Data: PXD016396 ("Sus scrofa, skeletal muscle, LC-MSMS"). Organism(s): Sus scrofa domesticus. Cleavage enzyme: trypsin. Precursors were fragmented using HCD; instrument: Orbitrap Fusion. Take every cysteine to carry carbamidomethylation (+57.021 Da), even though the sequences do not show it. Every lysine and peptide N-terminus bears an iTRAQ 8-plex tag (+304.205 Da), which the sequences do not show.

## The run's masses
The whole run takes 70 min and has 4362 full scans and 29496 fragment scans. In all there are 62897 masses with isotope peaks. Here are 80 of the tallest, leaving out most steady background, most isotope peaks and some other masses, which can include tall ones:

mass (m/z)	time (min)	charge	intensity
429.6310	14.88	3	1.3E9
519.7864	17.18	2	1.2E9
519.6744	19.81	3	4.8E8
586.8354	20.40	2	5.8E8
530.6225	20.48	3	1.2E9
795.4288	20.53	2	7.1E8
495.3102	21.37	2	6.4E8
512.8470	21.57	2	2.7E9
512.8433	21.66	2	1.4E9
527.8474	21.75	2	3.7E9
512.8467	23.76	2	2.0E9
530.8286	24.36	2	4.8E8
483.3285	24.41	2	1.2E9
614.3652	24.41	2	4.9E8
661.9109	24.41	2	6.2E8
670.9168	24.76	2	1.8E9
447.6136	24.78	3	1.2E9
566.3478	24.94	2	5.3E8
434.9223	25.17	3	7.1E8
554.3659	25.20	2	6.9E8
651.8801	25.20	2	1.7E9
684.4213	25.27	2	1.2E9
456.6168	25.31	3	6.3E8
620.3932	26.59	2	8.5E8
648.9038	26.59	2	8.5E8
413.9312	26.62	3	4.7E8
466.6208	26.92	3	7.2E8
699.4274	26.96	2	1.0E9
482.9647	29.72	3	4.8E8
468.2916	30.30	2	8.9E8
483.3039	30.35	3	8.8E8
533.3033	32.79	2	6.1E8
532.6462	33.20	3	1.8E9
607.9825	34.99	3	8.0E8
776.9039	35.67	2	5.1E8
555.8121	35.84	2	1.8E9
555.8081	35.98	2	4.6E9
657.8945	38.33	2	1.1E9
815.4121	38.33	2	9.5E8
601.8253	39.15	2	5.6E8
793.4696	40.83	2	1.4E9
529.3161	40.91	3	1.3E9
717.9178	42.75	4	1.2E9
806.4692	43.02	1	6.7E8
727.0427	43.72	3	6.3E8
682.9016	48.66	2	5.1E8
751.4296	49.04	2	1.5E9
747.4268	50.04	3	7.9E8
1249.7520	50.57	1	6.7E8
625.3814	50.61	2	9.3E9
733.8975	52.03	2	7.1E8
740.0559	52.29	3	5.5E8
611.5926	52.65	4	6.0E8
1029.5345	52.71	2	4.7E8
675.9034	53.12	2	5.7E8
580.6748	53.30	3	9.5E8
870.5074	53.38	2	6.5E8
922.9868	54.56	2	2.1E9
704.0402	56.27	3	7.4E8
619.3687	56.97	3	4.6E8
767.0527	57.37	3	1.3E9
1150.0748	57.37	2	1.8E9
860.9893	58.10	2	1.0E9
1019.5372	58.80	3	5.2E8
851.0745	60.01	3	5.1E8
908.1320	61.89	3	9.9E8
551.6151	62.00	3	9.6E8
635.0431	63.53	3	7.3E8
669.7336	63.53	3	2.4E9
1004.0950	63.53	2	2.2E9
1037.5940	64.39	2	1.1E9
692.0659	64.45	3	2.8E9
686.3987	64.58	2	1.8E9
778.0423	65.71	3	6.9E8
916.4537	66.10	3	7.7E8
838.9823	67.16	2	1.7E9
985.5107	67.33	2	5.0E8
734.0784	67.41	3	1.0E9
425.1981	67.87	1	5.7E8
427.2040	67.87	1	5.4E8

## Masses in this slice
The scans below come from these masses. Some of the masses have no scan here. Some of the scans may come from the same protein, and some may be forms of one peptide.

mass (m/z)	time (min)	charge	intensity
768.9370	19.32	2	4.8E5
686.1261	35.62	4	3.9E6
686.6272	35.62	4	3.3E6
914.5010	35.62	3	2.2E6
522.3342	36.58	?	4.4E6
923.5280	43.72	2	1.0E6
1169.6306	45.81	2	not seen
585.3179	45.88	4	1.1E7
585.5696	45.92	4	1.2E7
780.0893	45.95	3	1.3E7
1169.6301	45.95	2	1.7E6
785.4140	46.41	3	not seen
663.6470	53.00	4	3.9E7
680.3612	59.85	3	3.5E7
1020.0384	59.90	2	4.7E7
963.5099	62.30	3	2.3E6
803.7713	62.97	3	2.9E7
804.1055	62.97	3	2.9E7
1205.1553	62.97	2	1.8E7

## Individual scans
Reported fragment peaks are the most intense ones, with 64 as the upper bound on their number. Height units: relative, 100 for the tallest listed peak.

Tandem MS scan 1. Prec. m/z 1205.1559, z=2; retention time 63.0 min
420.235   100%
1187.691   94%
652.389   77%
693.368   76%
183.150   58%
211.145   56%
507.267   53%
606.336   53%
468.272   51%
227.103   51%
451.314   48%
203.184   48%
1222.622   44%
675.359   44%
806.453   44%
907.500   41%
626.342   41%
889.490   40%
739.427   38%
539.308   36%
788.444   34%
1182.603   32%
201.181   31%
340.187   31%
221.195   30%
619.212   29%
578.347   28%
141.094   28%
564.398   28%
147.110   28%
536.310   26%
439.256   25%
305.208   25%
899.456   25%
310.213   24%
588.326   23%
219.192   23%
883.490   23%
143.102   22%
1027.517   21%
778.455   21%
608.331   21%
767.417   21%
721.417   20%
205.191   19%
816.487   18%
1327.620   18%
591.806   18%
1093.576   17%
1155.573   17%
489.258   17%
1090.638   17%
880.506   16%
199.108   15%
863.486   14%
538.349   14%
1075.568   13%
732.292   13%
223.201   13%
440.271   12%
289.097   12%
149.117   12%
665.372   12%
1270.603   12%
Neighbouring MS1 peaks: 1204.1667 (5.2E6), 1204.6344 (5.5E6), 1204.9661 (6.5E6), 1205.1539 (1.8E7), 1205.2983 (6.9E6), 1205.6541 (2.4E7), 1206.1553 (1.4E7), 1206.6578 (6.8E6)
Assignment: DSVSITWEPPLLDGGSK (99%)
From: Titin (A0A480SN35)
Matched peaks: 183.150 (int(PL-CO)) | 199.108 (int(EP-CO)) | 211.145 (int(PL)) | 227.103 (int(EP)) | 420.235 (b(1)) | 439.256 (int(PLLD)) | 451.314 (y(1)) | 489.258 (b(2)-H2O) | 507.267 (b(2)) | 536.310 (int(PPLLD)) | 538.349 (y(2)) | 578.347 (a(3)) | 588.326 (b(3)-H2O) | 606.336 (b(3)) | 652.389 (y(4)) | 665.372 (a(4)) | 675.359 (b(4)-H2O) | 693.368 (b(4)) | 767.417 (y(5)) | 778.455 (a(5)) | 788.444 (b(5)-H2O) | 806.453 (b(5)) | 880.506 (y(6)) | 889.490 (b(6)-H2O) | 907.500 (b(6)) | 1075.568 (b(7)-H2O) | 1090.638 (y(8)) | 1093.576 (b(7)) | 1187.691 (y(9)) | 1222.622 (b(8))

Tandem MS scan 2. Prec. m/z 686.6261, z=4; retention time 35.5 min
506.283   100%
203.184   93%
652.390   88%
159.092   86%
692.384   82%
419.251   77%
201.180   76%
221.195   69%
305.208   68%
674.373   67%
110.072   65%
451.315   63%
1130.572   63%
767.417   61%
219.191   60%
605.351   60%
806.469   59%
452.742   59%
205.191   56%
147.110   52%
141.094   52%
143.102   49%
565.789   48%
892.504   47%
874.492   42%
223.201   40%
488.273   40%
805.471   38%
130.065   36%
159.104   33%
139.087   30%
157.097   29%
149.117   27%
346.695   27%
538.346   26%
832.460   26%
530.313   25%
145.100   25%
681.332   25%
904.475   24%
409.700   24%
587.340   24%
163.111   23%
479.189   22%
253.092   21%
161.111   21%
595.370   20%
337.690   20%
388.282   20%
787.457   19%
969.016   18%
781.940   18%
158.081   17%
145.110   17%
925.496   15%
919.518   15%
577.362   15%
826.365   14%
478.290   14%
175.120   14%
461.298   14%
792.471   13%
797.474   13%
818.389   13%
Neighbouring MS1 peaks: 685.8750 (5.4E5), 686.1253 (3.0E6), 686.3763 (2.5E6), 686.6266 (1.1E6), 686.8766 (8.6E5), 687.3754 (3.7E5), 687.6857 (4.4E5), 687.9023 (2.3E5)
Assignment: NSVSLSWTKPEHDGGSK selected as M+2 (99%)
From: Titin (A0A480SN35)
Matched peaks: 110.072 (Imm-H) | 159.092 (Imm-W) | 253.092 (int(HD)) | 419.251 (b(1)) | 451.315 (y(1)) | 452.742 (y(6) 2+) | 478.290 (a(2)) | 479.189 (int(PEHD)) | 488.273 (b(2)-H2O) | 506.283 (b(2)) | 538.346 (y(2)) | 565.789 (y(8) 2+) | 577.362 (a(3)) | 587.340 (b(3)-H2O) | 595.370 (y(3)) | 605.351 (b(3)) | 652.390 (y(4)) | 674.373 (b(4)-H2O) | 692.384 (b(4)) | 767.417 (y(5)) | 781.940 (y(9) 2+) | 787.457 (b(5)-H2O) | 797.474 (b(9)-H2O 2+) | 805.471 (b(5)) | 806.469 (b(9) 2+) | 832.460 (y(10) 2+) | 874.492 (b(6)-H2O) | 892.504 (b(6)) | 904.475 (y(6)) | 919.518 (b(11) 2+) | 925.496 (y(11) 2+) | 969.016 (y(12) 2+) | 1130.572 (y(8))

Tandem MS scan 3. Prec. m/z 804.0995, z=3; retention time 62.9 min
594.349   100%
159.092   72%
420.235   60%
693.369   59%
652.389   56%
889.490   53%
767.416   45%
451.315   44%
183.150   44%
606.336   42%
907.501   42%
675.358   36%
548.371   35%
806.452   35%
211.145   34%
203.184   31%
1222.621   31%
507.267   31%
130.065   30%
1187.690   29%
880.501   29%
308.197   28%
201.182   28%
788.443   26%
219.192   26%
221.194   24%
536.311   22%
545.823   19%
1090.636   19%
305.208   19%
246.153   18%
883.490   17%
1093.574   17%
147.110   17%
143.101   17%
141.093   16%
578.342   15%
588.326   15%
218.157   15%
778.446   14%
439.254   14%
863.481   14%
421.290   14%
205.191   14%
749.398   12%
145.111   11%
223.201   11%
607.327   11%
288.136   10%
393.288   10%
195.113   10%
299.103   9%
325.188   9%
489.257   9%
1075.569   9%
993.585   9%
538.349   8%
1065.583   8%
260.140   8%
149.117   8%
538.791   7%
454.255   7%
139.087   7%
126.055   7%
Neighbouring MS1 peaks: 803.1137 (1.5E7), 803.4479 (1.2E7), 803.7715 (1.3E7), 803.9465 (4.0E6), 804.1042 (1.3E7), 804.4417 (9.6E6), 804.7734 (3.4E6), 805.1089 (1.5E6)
Assignment: DSVSITWEPPLLDGGSK selected as M+1 (90%)
From: Titin (A0A480SN35)
Matched peaks: 159.092 (Imm-W) | 183.150 (int(PL-CO)) | 195.113 (int(PP)) | 211.145 (int(PL)) | 308.197 (int(PPL)) | 420.235 (b(1)) | 439.254 (int(PLLD)) | 451.315 (y(1)) | 489.257 (b(2)-H2O) | 507.267 (b(2)) | 538.349 (y(2)) | 545.823 (y(8) 2+) | 578.342 (a(3)) | 588.326 (b(3)-H2O) | 594.349 (y(9) 2+) | 606.336 (b(3)) | 652.389 (y(4)) | 675.358 (b(4)-H2O) | 693.369 (b(4)) | 767.416 (y(5)) | 788.443 (b(5)-H2O) | 806.452 (b(5)) | 863.481 (y(6)-NH3) | 880.501 (y(6)) | 889.490 (b(6)-H2O) | 907.501 (b(6)) | 993.585 (y(7)) | 1065.583 (a(7)) | 1075.569 (b(7)-H2O) | 1090.636 (y(8)) | 1093.574 (b(7)) | 1187.690 (y(9)) | 1222.621 (b(8))

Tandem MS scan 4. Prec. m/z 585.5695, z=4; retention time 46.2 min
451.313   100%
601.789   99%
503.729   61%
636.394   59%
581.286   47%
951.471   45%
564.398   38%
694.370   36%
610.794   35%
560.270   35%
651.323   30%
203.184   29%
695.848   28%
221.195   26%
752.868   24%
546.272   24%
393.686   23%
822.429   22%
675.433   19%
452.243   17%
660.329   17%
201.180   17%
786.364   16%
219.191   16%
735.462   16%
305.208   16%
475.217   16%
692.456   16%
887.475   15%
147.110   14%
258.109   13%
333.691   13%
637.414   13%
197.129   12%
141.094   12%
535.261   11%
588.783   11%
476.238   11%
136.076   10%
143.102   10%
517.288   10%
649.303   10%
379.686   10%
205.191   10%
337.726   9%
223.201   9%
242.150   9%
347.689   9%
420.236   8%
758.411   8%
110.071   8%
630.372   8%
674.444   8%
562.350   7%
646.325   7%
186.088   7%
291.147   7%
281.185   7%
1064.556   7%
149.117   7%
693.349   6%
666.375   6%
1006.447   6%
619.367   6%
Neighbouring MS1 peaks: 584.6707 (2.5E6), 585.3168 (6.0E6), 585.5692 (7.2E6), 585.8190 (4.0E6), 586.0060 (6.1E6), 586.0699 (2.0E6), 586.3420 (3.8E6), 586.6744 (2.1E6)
Assignment: DDGGHYGITVANVVGQK selected as M+1 (99%)
From: Titin (A0A480SN35)
Matched peaks: 110.071 (Imm-H) | 136.076 (Imm-Y) | 186.088 (int(AN)) | 393.686 (b(5) 2+) | 420.236 (b(1)) | 451.313 (y(1)) | 475.217 (b(6) 2+) | 503.729 (b(7) 2+) | 535.261 (b(2)) | 560.270 (b(8) 2+) | 562.350 (y(2)-NH3) | 601.789 (b(9)-H2O 2+) | 610.794 (b(9) 2+) | 619.367 (y(3)-NH3) | 636.394 (y(3)) | 649.303 (b(4)) | 651.323 (b(10)-H2O 2+) | 660.329 (b(10) 2+) | 695.848 (b(11) 2+) | 735.462 (y(4)) | 752.868 (b(12) 2+) | 786.364 (b(5)) | 1006.447 (b(7))

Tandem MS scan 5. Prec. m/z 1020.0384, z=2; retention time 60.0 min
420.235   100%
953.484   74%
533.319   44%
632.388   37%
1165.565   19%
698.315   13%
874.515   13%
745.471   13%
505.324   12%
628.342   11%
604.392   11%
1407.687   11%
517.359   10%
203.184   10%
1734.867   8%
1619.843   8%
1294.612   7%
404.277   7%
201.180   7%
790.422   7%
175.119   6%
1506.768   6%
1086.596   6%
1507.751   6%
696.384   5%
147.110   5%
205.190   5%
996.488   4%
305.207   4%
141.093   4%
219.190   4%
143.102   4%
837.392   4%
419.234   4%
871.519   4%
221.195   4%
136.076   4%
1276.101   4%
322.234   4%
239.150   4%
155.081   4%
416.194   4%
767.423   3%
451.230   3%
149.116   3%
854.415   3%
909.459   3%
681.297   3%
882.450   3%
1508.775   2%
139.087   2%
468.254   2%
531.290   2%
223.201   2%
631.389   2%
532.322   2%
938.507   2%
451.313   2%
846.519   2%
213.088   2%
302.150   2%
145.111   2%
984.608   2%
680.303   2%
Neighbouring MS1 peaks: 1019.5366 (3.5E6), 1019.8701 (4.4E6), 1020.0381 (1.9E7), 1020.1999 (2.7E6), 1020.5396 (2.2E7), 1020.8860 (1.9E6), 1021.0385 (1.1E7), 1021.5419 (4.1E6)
Assignment: DLVIEPDVRPGFNTY (99%)
From: Titin (A0A480SN35)
Matched peaks: 136.076 (Imm-Y) | 155.081 (int(PG)) | 213.088 (int(PD)) | 302.150 (int(PGF)) | 416.194 (int(PGFN)) | 420.235 (b(1)) | 468.254 (int(PDVR)) | 505.324 (a(2)) | 533.319 (b(2)) | 604.392 (a(3)) | 632.388 (b(3)) | 680.303 (y(6)-H2O) | 681.297 (y(6)-NH3) | 698.315 (y(6)) | 745.471 (b(4)) | 837.392 (y(7)-NH3) | 846.519 (a(5)) | 854.415 (y(7)) | 874.515 (b(5)) | 953.484 (y(8)) | 1086.596 (b(7)) | 1165.565 (y(10)) | 1294.612 (y(11)) | 1407.687 (y(12)) | 1506.768 (y(13)) | 1619.843 (y(14))

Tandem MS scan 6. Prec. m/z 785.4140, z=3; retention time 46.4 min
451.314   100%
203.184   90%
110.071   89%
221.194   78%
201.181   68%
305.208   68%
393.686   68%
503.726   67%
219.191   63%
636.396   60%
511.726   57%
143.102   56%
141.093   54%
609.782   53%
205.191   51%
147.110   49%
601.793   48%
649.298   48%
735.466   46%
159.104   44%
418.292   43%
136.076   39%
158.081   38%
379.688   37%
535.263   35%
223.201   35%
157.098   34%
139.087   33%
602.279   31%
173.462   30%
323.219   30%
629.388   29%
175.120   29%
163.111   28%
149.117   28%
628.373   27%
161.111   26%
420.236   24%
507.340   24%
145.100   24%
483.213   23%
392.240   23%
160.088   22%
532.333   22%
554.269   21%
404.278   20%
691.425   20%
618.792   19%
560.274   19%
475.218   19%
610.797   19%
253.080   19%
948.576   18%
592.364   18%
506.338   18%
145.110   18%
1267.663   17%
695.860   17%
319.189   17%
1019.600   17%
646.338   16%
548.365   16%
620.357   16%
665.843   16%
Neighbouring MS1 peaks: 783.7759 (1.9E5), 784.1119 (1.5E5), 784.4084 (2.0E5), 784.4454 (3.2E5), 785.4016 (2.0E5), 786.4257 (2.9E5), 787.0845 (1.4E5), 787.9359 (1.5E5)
Assignment: unknown

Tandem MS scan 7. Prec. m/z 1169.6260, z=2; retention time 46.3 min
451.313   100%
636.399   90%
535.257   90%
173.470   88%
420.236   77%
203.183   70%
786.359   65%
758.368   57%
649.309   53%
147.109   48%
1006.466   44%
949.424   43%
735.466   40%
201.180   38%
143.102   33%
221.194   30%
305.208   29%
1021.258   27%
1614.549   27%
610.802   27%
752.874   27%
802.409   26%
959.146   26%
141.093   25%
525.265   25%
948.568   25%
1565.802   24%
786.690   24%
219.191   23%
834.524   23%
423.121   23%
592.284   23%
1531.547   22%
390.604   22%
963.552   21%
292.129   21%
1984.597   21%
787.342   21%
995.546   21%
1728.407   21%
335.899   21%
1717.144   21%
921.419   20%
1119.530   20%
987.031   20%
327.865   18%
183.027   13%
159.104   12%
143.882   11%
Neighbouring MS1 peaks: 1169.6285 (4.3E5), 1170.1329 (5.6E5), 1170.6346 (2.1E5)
Assignment: DDGGHYGITVANVVGQK (99%)
From: Titin (A0A480SN35)
Matched peaks: 305.208 (whole tag) | 420.236 (b(1)) | 451.313 (y(1)) | 535.257 (b(2)) | 592.284 (b(3)) | 610.802 (b(9) 2+) | 636.399 (y(3)) | 649.309 (b(4)) | 735.466 (y(4)) | 752.874 (b(12) 2+) | 758.368 (a(5)) | 786.359 (b(5)) | 802.409 (b(13) 2+) | 834.524 (y(5)) | 948.568 (y(6)) | 949.424 (b(6)) | 1006.466 (b(7)) | 1119.530 (b(8))

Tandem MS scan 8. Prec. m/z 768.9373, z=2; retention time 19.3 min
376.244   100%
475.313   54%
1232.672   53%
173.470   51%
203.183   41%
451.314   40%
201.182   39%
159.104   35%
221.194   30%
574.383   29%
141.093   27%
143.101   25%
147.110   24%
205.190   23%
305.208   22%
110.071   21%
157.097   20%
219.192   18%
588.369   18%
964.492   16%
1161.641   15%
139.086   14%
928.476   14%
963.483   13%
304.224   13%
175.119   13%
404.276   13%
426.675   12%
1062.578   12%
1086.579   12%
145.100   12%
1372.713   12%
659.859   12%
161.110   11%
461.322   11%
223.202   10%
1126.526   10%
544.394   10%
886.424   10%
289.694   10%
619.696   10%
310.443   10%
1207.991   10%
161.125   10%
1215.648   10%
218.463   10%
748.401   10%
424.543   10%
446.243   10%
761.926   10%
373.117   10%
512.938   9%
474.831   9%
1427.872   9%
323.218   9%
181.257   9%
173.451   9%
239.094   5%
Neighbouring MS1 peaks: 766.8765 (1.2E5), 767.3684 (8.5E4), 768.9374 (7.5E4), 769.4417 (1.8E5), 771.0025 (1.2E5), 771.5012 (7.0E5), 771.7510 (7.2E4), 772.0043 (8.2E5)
Assignment: AVVTNCHK (98%)
From: Titin (A0A480SN35)
Matched peaks: 110.071 (Imm-H) | 305.208 (whole tag) | 376.244 (b(1)) | 451.314 (y(1)) | 475.313 (b(2)) | 574.383 (b(3)) | 588.369 (y(2)) | 748.401 (y(3)) | 963.483 (y(5)) | 964.492 (y(5) isotope) | 1062.578 (y(6)) | 1086.579 (b(7)) | 1161.641 (y(7))

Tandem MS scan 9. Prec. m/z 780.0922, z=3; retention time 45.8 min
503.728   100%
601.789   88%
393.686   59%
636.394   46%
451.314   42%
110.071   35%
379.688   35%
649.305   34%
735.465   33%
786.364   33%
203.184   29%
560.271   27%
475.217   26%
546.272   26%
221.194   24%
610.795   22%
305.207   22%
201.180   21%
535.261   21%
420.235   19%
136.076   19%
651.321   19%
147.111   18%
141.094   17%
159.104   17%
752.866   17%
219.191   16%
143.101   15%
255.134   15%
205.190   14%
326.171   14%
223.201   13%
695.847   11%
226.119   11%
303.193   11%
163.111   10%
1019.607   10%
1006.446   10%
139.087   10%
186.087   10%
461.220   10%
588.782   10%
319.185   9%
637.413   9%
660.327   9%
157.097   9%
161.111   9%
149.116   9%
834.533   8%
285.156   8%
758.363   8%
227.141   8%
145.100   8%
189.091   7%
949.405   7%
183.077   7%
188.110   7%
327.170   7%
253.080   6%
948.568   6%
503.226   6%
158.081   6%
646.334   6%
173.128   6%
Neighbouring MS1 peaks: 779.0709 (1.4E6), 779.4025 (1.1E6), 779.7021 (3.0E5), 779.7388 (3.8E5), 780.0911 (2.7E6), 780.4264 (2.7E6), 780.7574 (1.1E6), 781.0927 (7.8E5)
The same neutral mass as scan 7, at another charge. Recurring here: scan 7's b(7), b(9) 2+, b(12) 2+, y(1), y(3), y(4), y(5) and y(6).
Assignment: DDGGHYGITVANVVGQK (99%)
From: Titin (A0A480SN35)
Matched peaks: 110.071 (Imm-H) | 136.076 (Imm-Y) | 157.097 (int(VG)) | 186.087 (int(AN)) | 285.156 (int(VAN)) | 393.686 (b(5) 2+) | 420.235 (b(1)) | 451.314 (y(1)) | 475.217 (b(6) 2+) | 503.728 (b(7) 2+) | 535.261 (b(2)) | 560.271 (b(8) 2+) | 601.789 (b(9)-H2O 2+) | 610.795 (b(9) 2+) | 636.394 (y(3)) | 649.305 (b(4)) | 651.321 (b(10)-H2O 2+) | 660.327 (b(10) 2+) | 695.847 (b(11) 2+) | 735.465 (y(4)) | 752.866 (b(12) 2+) | 786.364 (b(5)) | 834.533 (y(5)) | 948.568 (y(6)) | 1006.446 (b(7)) | 1019.607 (y(7))

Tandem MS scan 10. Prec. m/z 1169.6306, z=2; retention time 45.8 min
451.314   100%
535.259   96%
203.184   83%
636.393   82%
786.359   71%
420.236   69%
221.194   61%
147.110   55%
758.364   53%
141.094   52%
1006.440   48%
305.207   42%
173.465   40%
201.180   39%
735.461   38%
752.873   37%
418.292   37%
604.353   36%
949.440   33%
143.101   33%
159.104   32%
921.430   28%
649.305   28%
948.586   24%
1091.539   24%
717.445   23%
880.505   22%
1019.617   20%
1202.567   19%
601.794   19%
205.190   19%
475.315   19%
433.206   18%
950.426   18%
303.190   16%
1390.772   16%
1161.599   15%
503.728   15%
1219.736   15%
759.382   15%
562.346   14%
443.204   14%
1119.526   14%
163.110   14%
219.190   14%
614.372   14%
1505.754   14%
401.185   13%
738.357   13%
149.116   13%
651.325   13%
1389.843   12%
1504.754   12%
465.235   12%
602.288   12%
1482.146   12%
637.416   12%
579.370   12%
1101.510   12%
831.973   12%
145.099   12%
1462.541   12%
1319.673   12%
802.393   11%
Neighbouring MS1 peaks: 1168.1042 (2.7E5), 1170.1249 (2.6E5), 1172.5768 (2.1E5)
Same neutral mass as scan 9, at another charge and at about the same time. Shared peaks include that scan's b(5), b(7), b(12) 2+, y(1), y(3), y(4), y(6) and y(7).
Assignment: DDGGHYGITVANVVGQK (99%)
From: Titin (A0A480SN35)
Matched peaks: 420.236 (b(1)) | 451.314 (y(1)) | 535.259 (b(2)) | 562.346 (y(2)-NH3) | 579.370 (y(2)) | 601.794 (b(9)-H2O 2+) | 636.393 (y(3)) | 649.305 (b(4)) | 651.325 (b(10)-H2O 2+) | 735.461 (y(4)) | 752.873 (b(12) 2+) | 758.364 (a(5)) | 786.359 (b(5)) | 802.393 (b(13) 2+) | 921.430 (a(6)) | 948.586 (y(6)) | 949.440 (b(6)) | 1006.440 (b(7)) | 1019.617 (y(7)) | 1091.539 (a(8)) | 1101.510 (b(8)-H2O) | 1119.526 (b(8)) | 1202.567 (b(9)-H2O) | 1219.736 (y(9)) | 1319.673 (b(10)) | 1389.843 (y(11)) | 1504.754 (b(12)) | 1505.754 (b(12) isotope)

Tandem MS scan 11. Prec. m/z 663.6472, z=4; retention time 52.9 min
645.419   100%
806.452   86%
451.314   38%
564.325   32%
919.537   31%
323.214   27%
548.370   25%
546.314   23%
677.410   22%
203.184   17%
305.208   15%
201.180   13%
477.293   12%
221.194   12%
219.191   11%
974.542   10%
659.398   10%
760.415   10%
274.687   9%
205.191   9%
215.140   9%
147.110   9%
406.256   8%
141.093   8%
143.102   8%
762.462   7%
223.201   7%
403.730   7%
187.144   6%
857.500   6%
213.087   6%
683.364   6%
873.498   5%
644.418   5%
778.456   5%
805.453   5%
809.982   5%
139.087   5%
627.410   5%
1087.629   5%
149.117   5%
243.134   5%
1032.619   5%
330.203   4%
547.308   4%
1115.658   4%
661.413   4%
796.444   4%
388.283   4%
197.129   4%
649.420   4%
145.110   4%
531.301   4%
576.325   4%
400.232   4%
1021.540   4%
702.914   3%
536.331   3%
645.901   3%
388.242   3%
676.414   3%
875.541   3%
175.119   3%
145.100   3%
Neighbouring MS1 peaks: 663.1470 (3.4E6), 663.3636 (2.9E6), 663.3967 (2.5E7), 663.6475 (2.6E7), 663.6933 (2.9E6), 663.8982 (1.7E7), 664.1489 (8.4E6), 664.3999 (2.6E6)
Assignment: TASIEIITLDKPDPPK selected as M+1 (99%)
From: Titin (A0A480SN35)
Matched peaks: 187.144 (int(IT-CO)) | 197.129 (int(IT-H2O)) | 213.087 (int(PD)) | 215.140 (int(IT)) | 243.134 (int(IE)) | 274.687 (y(2) 2+) | 323.214 (y(3) 2+) | 406.256 (b(1)) | 451.314 (y(1)) | 477.293 (b(2)) | 536.331 (a(3)) | 546.314 (b(3)-H2O) | 548.370 (y(2)) | 564.325 (b(3)) | 627.410 (y(3)-H2O) | 645.419 (y(3)) | 659.398 (b(4)-H2O) | 661.413 (int(LDK)) | 677.410 (b(4)) | 702.914 (y(7) 2+) | 762.462 (int(TLDK)) | 778.456 (a(5)) | 806.452 (b(5)) | 809.982 (y(9) 2+) | 857.500 (y(5)) | 919.537 (b(6)) | 1032.619 (b(7)) | 1087.629 (y(14) 2+) | 1115.658 (b(8)-H2O)

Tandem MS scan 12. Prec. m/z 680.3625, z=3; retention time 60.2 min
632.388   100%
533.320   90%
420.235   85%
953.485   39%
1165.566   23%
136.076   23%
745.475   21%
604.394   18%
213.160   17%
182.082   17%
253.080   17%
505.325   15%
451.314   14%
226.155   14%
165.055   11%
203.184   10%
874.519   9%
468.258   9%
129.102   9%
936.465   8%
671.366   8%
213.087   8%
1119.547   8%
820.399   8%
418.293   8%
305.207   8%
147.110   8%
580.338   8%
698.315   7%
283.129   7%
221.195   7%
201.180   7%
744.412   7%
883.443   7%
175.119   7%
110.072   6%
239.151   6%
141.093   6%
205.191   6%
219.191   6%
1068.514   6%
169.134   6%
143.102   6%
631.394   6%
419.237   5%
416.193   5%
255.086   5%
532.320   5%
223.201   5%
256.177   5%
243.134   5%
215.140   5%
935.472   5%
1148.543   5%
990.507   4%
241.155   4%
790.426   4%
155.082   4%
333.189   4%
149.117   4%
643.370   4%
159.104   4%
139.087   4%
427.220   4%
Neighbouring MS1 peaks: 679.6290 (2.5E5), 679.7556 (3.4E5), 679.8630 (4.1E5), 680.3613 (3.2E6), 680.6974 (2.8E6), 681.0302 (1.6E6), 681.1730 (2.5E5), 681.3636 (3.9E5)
The same neutral mass as scan 5, at another charge and at about the same time. The peaks in common include scan 5's b(2), b(3), b(4), b(5), y(6), y(8) and y(10).
Assignment: DLVIEPDVRPGFNTY (99%)
From: Titin (A0A480SN35)
Matched peaks: 136.076 (Imm-Y) | 155.082 (int(PG)) | 182.082 (y(1)) | 213.087 (int(PD)) | 213.160 (int(LV)) | 215.140 (int(IE-CO)) | 243.134 (int(IE)) | 256.177 (int(VR)) | 283.129 (y(2)) | 416.193 (int(PGFN)) | 468.258 (int(PDVR)) | 505.325 (a(2)) | 533.320 (b(2)) | 604.394 (a(3)) | 632.388 (b(3)) | 698.315 (y(6)) | 745.475 (b(4)) | 874.519 (b(5)) | 935.472 (y(8)-H2O) | 936.465 (y(8)-NH3) | 953.485 (y(8)) | 1068.514 (y(9)) | 1148.543 (y(10)-NH3) | 1165.566 (y(10))

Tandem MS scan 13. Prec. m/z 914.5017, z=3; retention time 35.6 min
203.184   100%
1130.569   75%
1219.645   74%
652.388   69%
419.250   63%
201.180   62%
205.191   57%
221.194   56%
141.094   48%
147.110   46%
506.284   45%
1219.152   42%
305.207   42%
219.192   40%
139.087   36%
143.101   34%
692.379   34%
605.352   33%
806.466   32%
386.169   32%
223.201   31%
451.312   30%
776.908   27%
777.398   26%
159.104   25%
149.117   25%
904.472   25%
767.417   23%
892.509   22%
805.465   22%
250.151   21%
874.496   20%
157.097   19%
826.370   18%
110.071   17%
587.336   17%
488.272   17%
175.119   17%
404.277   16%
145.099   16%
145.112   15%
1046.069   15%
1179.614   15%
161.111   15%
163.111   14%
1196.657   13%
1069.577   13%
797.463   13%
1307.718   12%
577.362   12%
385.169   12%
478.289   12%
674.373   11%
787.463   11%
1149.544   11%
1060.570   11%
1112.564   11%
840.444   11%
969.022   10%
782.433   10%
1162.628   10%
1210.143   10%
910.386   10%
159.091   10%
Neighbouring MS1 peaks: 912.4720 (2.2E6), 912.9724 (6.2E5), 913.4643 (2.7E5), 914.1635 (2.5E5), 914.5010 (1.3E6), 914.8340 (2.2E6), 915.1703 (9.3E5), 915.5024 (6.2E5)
Assignment: NSVSLSWTKPEHDGGSK (99%)
From: Titin (A0A480SN35)
Matched peaks: 110.071 (Imm-H) | 159.091 (Imm-W) | 419.250 (b(1)) | 451.312 (y(1)) | 478.289 (a(2)) | 488.272 (b(2)-H2O) | 506.284 (b(2)) | 577.362 (a(3)) | 587.336 (b(3)-H2O) | 605.352 (b(3)) | 652.388 (y(4)) | 674.373 (b(4)-H2O) | 692.379 (b(4)) | 767.417 (y(5)) | 787.463 (b(5)-H2O) | 797.463 (b(9)-H2O 2+) | 805.465 (b(5)) | 806.466 (b(9) 2+) | 874.496 (b(6)-H2O) | 892.509 (b(6)) | 904.472 (y(6)) | 969.022 (y(12) 2+) | 1060.570 (b(7)-H2O) | 1112.564 (y(8)-H2O) | 1130.569 (y(8)) | 1179.614 (b(8))

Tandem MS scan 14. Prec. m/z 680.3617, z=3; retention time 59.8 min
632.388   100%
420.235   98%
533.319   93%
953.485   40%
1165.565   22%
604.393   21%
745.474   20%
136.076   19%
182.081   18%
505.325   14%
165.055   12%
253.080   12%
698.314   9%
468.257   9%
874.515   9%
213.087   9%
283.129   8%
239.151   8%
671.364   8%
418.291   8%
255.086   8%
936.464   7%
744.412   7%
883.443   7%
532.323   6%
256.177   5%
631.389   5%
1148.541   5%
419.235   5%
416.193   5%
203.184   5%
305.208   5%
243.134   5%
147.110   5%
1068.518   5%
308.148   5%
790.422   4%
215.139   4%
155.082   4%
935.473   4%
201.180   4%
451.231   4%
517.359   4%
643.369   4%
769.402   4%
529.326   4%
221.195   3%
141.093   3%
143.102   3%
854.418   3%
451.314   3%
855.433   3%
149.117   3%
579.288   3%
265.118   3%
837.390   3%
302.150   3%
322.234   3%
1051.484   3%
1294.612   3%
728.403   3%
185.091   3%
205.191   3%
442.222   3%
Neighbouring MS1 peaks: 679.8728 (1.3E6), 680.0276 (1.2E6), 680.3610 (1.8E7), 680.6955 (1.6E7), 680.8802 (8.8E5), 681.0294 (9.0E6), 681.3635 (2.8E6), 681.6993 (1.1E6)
Same neutral mass as scan 5, in a different charge state and at about the same time. The peaks in common include that scan's b(3), b(4), b(5), y(6), y(7), y(8), y(10) and y(11).
Assignment: DLVIEPDVRPGFNTY (99%)
From: Titin (A0A480SN35)
Matched peaks: 136.076 (Imm-Y) | 155.082 (int(PG)) | 182.081 (y(1)) | 185.091 (int(PD-CO)) | 213.087 (int(PD)) | 215.139 (int(IE-CO)) | 243.134 (int(IE)) | 256.177 (int(VR)) | 265.118 (y(2)-H2O) | 283.129 (y(2)) | 302.150 (int(PGF)) | 416.193 (int(PGFN)) | 420.235 (b(1)) | 468.257 (int(PDVR)) | 505.325 (a(2)) | 533.319 (b(2)) | 604.393 (a(3)) | 632.388 (b(3)) | 698.314 (y(6)) | 745.474 (b(4)) | 837.390 (y(7)-NH3) | 854.418 (y(7)) | 874.515 (b(5)) | 935.473 (y(8)-H2O) | 936.464 (y(8)-NH3) | 953.485 (y(8)) | 1051.484 (y(9)-NH3) | 1068.518 (y(9)) | 1148.541 (y(10)-NH3) | 1165.565 (y(10)) | 1294.612 (y(11))

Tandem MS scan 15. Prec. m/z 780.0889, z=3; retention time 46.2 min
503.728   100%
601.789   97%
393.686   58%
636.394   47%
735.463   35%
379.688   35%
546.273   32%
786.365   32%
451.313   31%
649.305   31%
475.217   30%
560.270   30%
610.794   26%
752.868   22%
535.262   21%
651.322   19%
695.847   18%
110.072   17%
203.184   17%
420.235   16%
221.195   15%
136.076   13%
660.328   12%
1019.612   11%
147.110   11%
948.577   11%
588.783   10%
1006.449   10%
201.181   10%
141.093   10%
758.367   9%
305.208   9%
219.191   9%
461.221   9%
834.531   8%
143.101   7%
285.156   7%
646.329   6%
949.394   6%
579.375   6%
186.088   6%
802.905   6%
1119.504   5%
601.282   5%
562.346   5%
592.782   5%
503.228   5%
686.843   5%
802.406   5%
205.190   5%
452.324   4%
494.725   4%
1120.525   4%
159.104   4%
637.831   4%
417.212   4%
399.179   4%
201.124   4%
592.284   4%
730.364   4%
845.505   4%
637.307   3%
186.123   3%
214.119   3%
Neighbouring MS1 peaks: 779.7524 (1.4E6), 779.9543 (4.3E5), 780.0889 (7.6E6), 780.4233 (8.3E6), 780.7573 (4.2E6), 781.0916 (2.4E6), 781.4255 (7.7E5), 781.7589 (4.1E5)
Same neutral mass as scan 10, at another charge and at about the same time. The peaks in common include that scan's b(12) 2+, b(13) 2+, y(1), y(2), y(3), y(4), y(6) and y(7).
Assignment: DDGGHYGITVANVVGQK (99%)
From: Titin (A0A480SN35)
Matched peaks: 110.072 (Imm-H) | 136.076 (Imm-Y) | 186.088 (int(AN)) | 186.123 (int(NV-CO)) | 201.124 (int(TV)) | 214.119 (int(NV)) | 285.156 (int(VAN)) | 393.686 (b(5) 2+) | 420.235 (b(1)) | 451.313 (y(1)) | 475.217 (b(6) 2+) | 494.725 (b(7)-H2O 2+) | 503.728 (b(7) 2+) | 535.262 (b(2)) | 560.270 (b(8) 2+) | 562.346 (y(2)-NH3) | 579.375 (y(2)) | 592.284 (b(3)) | 601.789 (b(9)-H2O 2+) | 610.794 (b(9) 2+) | 636.394 (y(3)) | 649.305 (b(4)) | 651.322 (b(10)-H2O 2+) | 660.328 (b(10) 2+) | 686.843 (b(11)-H2O 2+) | 695.847 (b(11) 2+) | 735.463 (y(4)) | 752.868 (b(12) 2+) | 758.367 (a(5)) | 786.365 (b(5)) | 802.406 (b(13) 2+) | 802.905 (b(13) 2+ isotope) | 834.531 (y(5)) | 948.577 (y(6)) | 1006.449 (b(7)) | 1019.612 (y(7))

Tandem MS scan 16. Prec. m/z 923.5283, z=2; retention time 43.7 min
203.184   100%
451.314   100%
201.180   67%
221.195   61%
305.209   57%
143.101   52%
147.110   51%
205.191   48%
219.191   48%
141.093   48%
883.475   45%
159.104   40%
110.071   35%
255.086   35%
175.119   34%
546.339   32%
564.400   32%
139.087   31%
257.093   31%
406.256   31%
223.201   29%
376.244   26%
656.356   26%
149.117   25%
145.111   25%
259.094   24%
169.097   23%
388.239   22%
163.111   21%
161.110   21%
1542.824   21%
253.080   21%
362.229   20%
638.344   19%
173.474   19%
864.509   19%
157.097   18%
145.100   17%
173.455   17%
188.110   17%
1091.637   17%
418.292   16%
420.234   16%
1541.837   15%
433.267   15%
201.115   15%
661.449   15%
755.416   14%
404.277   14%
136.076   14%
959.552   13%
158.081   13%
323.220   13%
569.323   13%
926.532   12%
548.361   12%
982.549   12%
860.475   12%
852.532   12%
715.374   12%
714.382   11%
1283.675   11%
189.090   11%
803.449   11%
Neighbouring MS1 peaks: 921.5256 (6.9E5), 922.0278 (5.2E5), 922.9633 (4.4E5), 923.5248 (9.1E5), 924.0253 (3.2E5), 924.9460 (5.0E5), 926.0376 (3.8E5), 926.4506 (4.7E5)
Assignment: TYSVQVGQDLK (99%)
From: Titin (A0A480SN35)
Matched peaks: 136.076 (Imm-Y) | 406.256 (b(1)) | 451.314 (y(1)) | 564.400 (y(2)) | 569.323 (b(2)) | 638.344 (b(3)-H2O) | 656.356 (b(3)) | 755.416 (b(4)) | 864.509 (y(5)) | 883.475 (b(5)) | 982.549 (b(6)) | 1091.637 (y(7))

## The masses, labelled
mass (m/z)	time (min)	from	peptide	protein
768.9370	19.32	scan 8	AVVTNCHK	Titin (A0A480SN35)
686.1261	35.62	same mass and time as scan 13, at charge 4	NSVSLSWTKPEHDGGSK	Titin (A0A480SN35)
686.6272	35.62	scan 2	NSVSLSWTKPEHDGGSK selected as M+2	Titin (A0A480SN35)
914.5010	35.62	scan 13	NSVSLSWTKPEHDGGSK	Titin (A0A480SN35)
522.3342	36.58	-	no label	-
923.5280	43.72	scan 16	TYSVQVGQDLK	Titin (A0A480SN35)
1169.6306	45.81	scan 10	DDGGHYGITVANVVGQK	Titin (A0A480SN35)
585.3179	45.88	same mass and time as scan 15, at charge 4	DDGGHYGITVANVVGQK	Titin (A0A480SN35)
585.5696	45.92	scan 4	DDGGHYGITVANVVGQK selected as M+1	Titin (A0A480SN35)
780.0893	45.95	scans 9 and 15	DDGGHYGITVANVVGQK	Titin (A0A480SN35)
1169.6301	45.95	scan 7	DDGGHYGITVANVVGQK	Titin (A0A480SN35)
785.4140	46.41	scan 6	no label	-
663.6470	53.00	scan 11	TASIEIITLDKPDPPK selected as M+1	Titin (A0A480SN35)
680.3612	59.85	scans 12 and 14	DLVIEPDVRPGFNTY	Titin (A0A480SN35)
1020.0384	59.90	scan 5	DLVIEPDVRPGFNTY	Titin (A0A480SN35)
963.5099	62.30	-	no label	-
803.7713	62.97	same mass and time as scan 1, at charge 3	DSVSITWEPPLLDGGSK	Titin (A0A480SN35)
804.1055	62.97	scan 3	DSVSITWEPPLLDGGSK selected as M+1	Titin (A0A480SN35)
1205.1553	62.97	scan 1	DSVSITWEPPLLDGGSK	Titin (A0A480SN35)

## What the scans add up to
- Scans 1, 2, 3, 4, 5, 7, 8, 9, 10, 11, 12, 13, 14, 15 and 16: 7 peptides of Titin (A0A480SN35). These scans cover residues 17823-17839, 17857-17864, 17920-17936, 18000-18023 and 18070-18102 of its 28113 residues.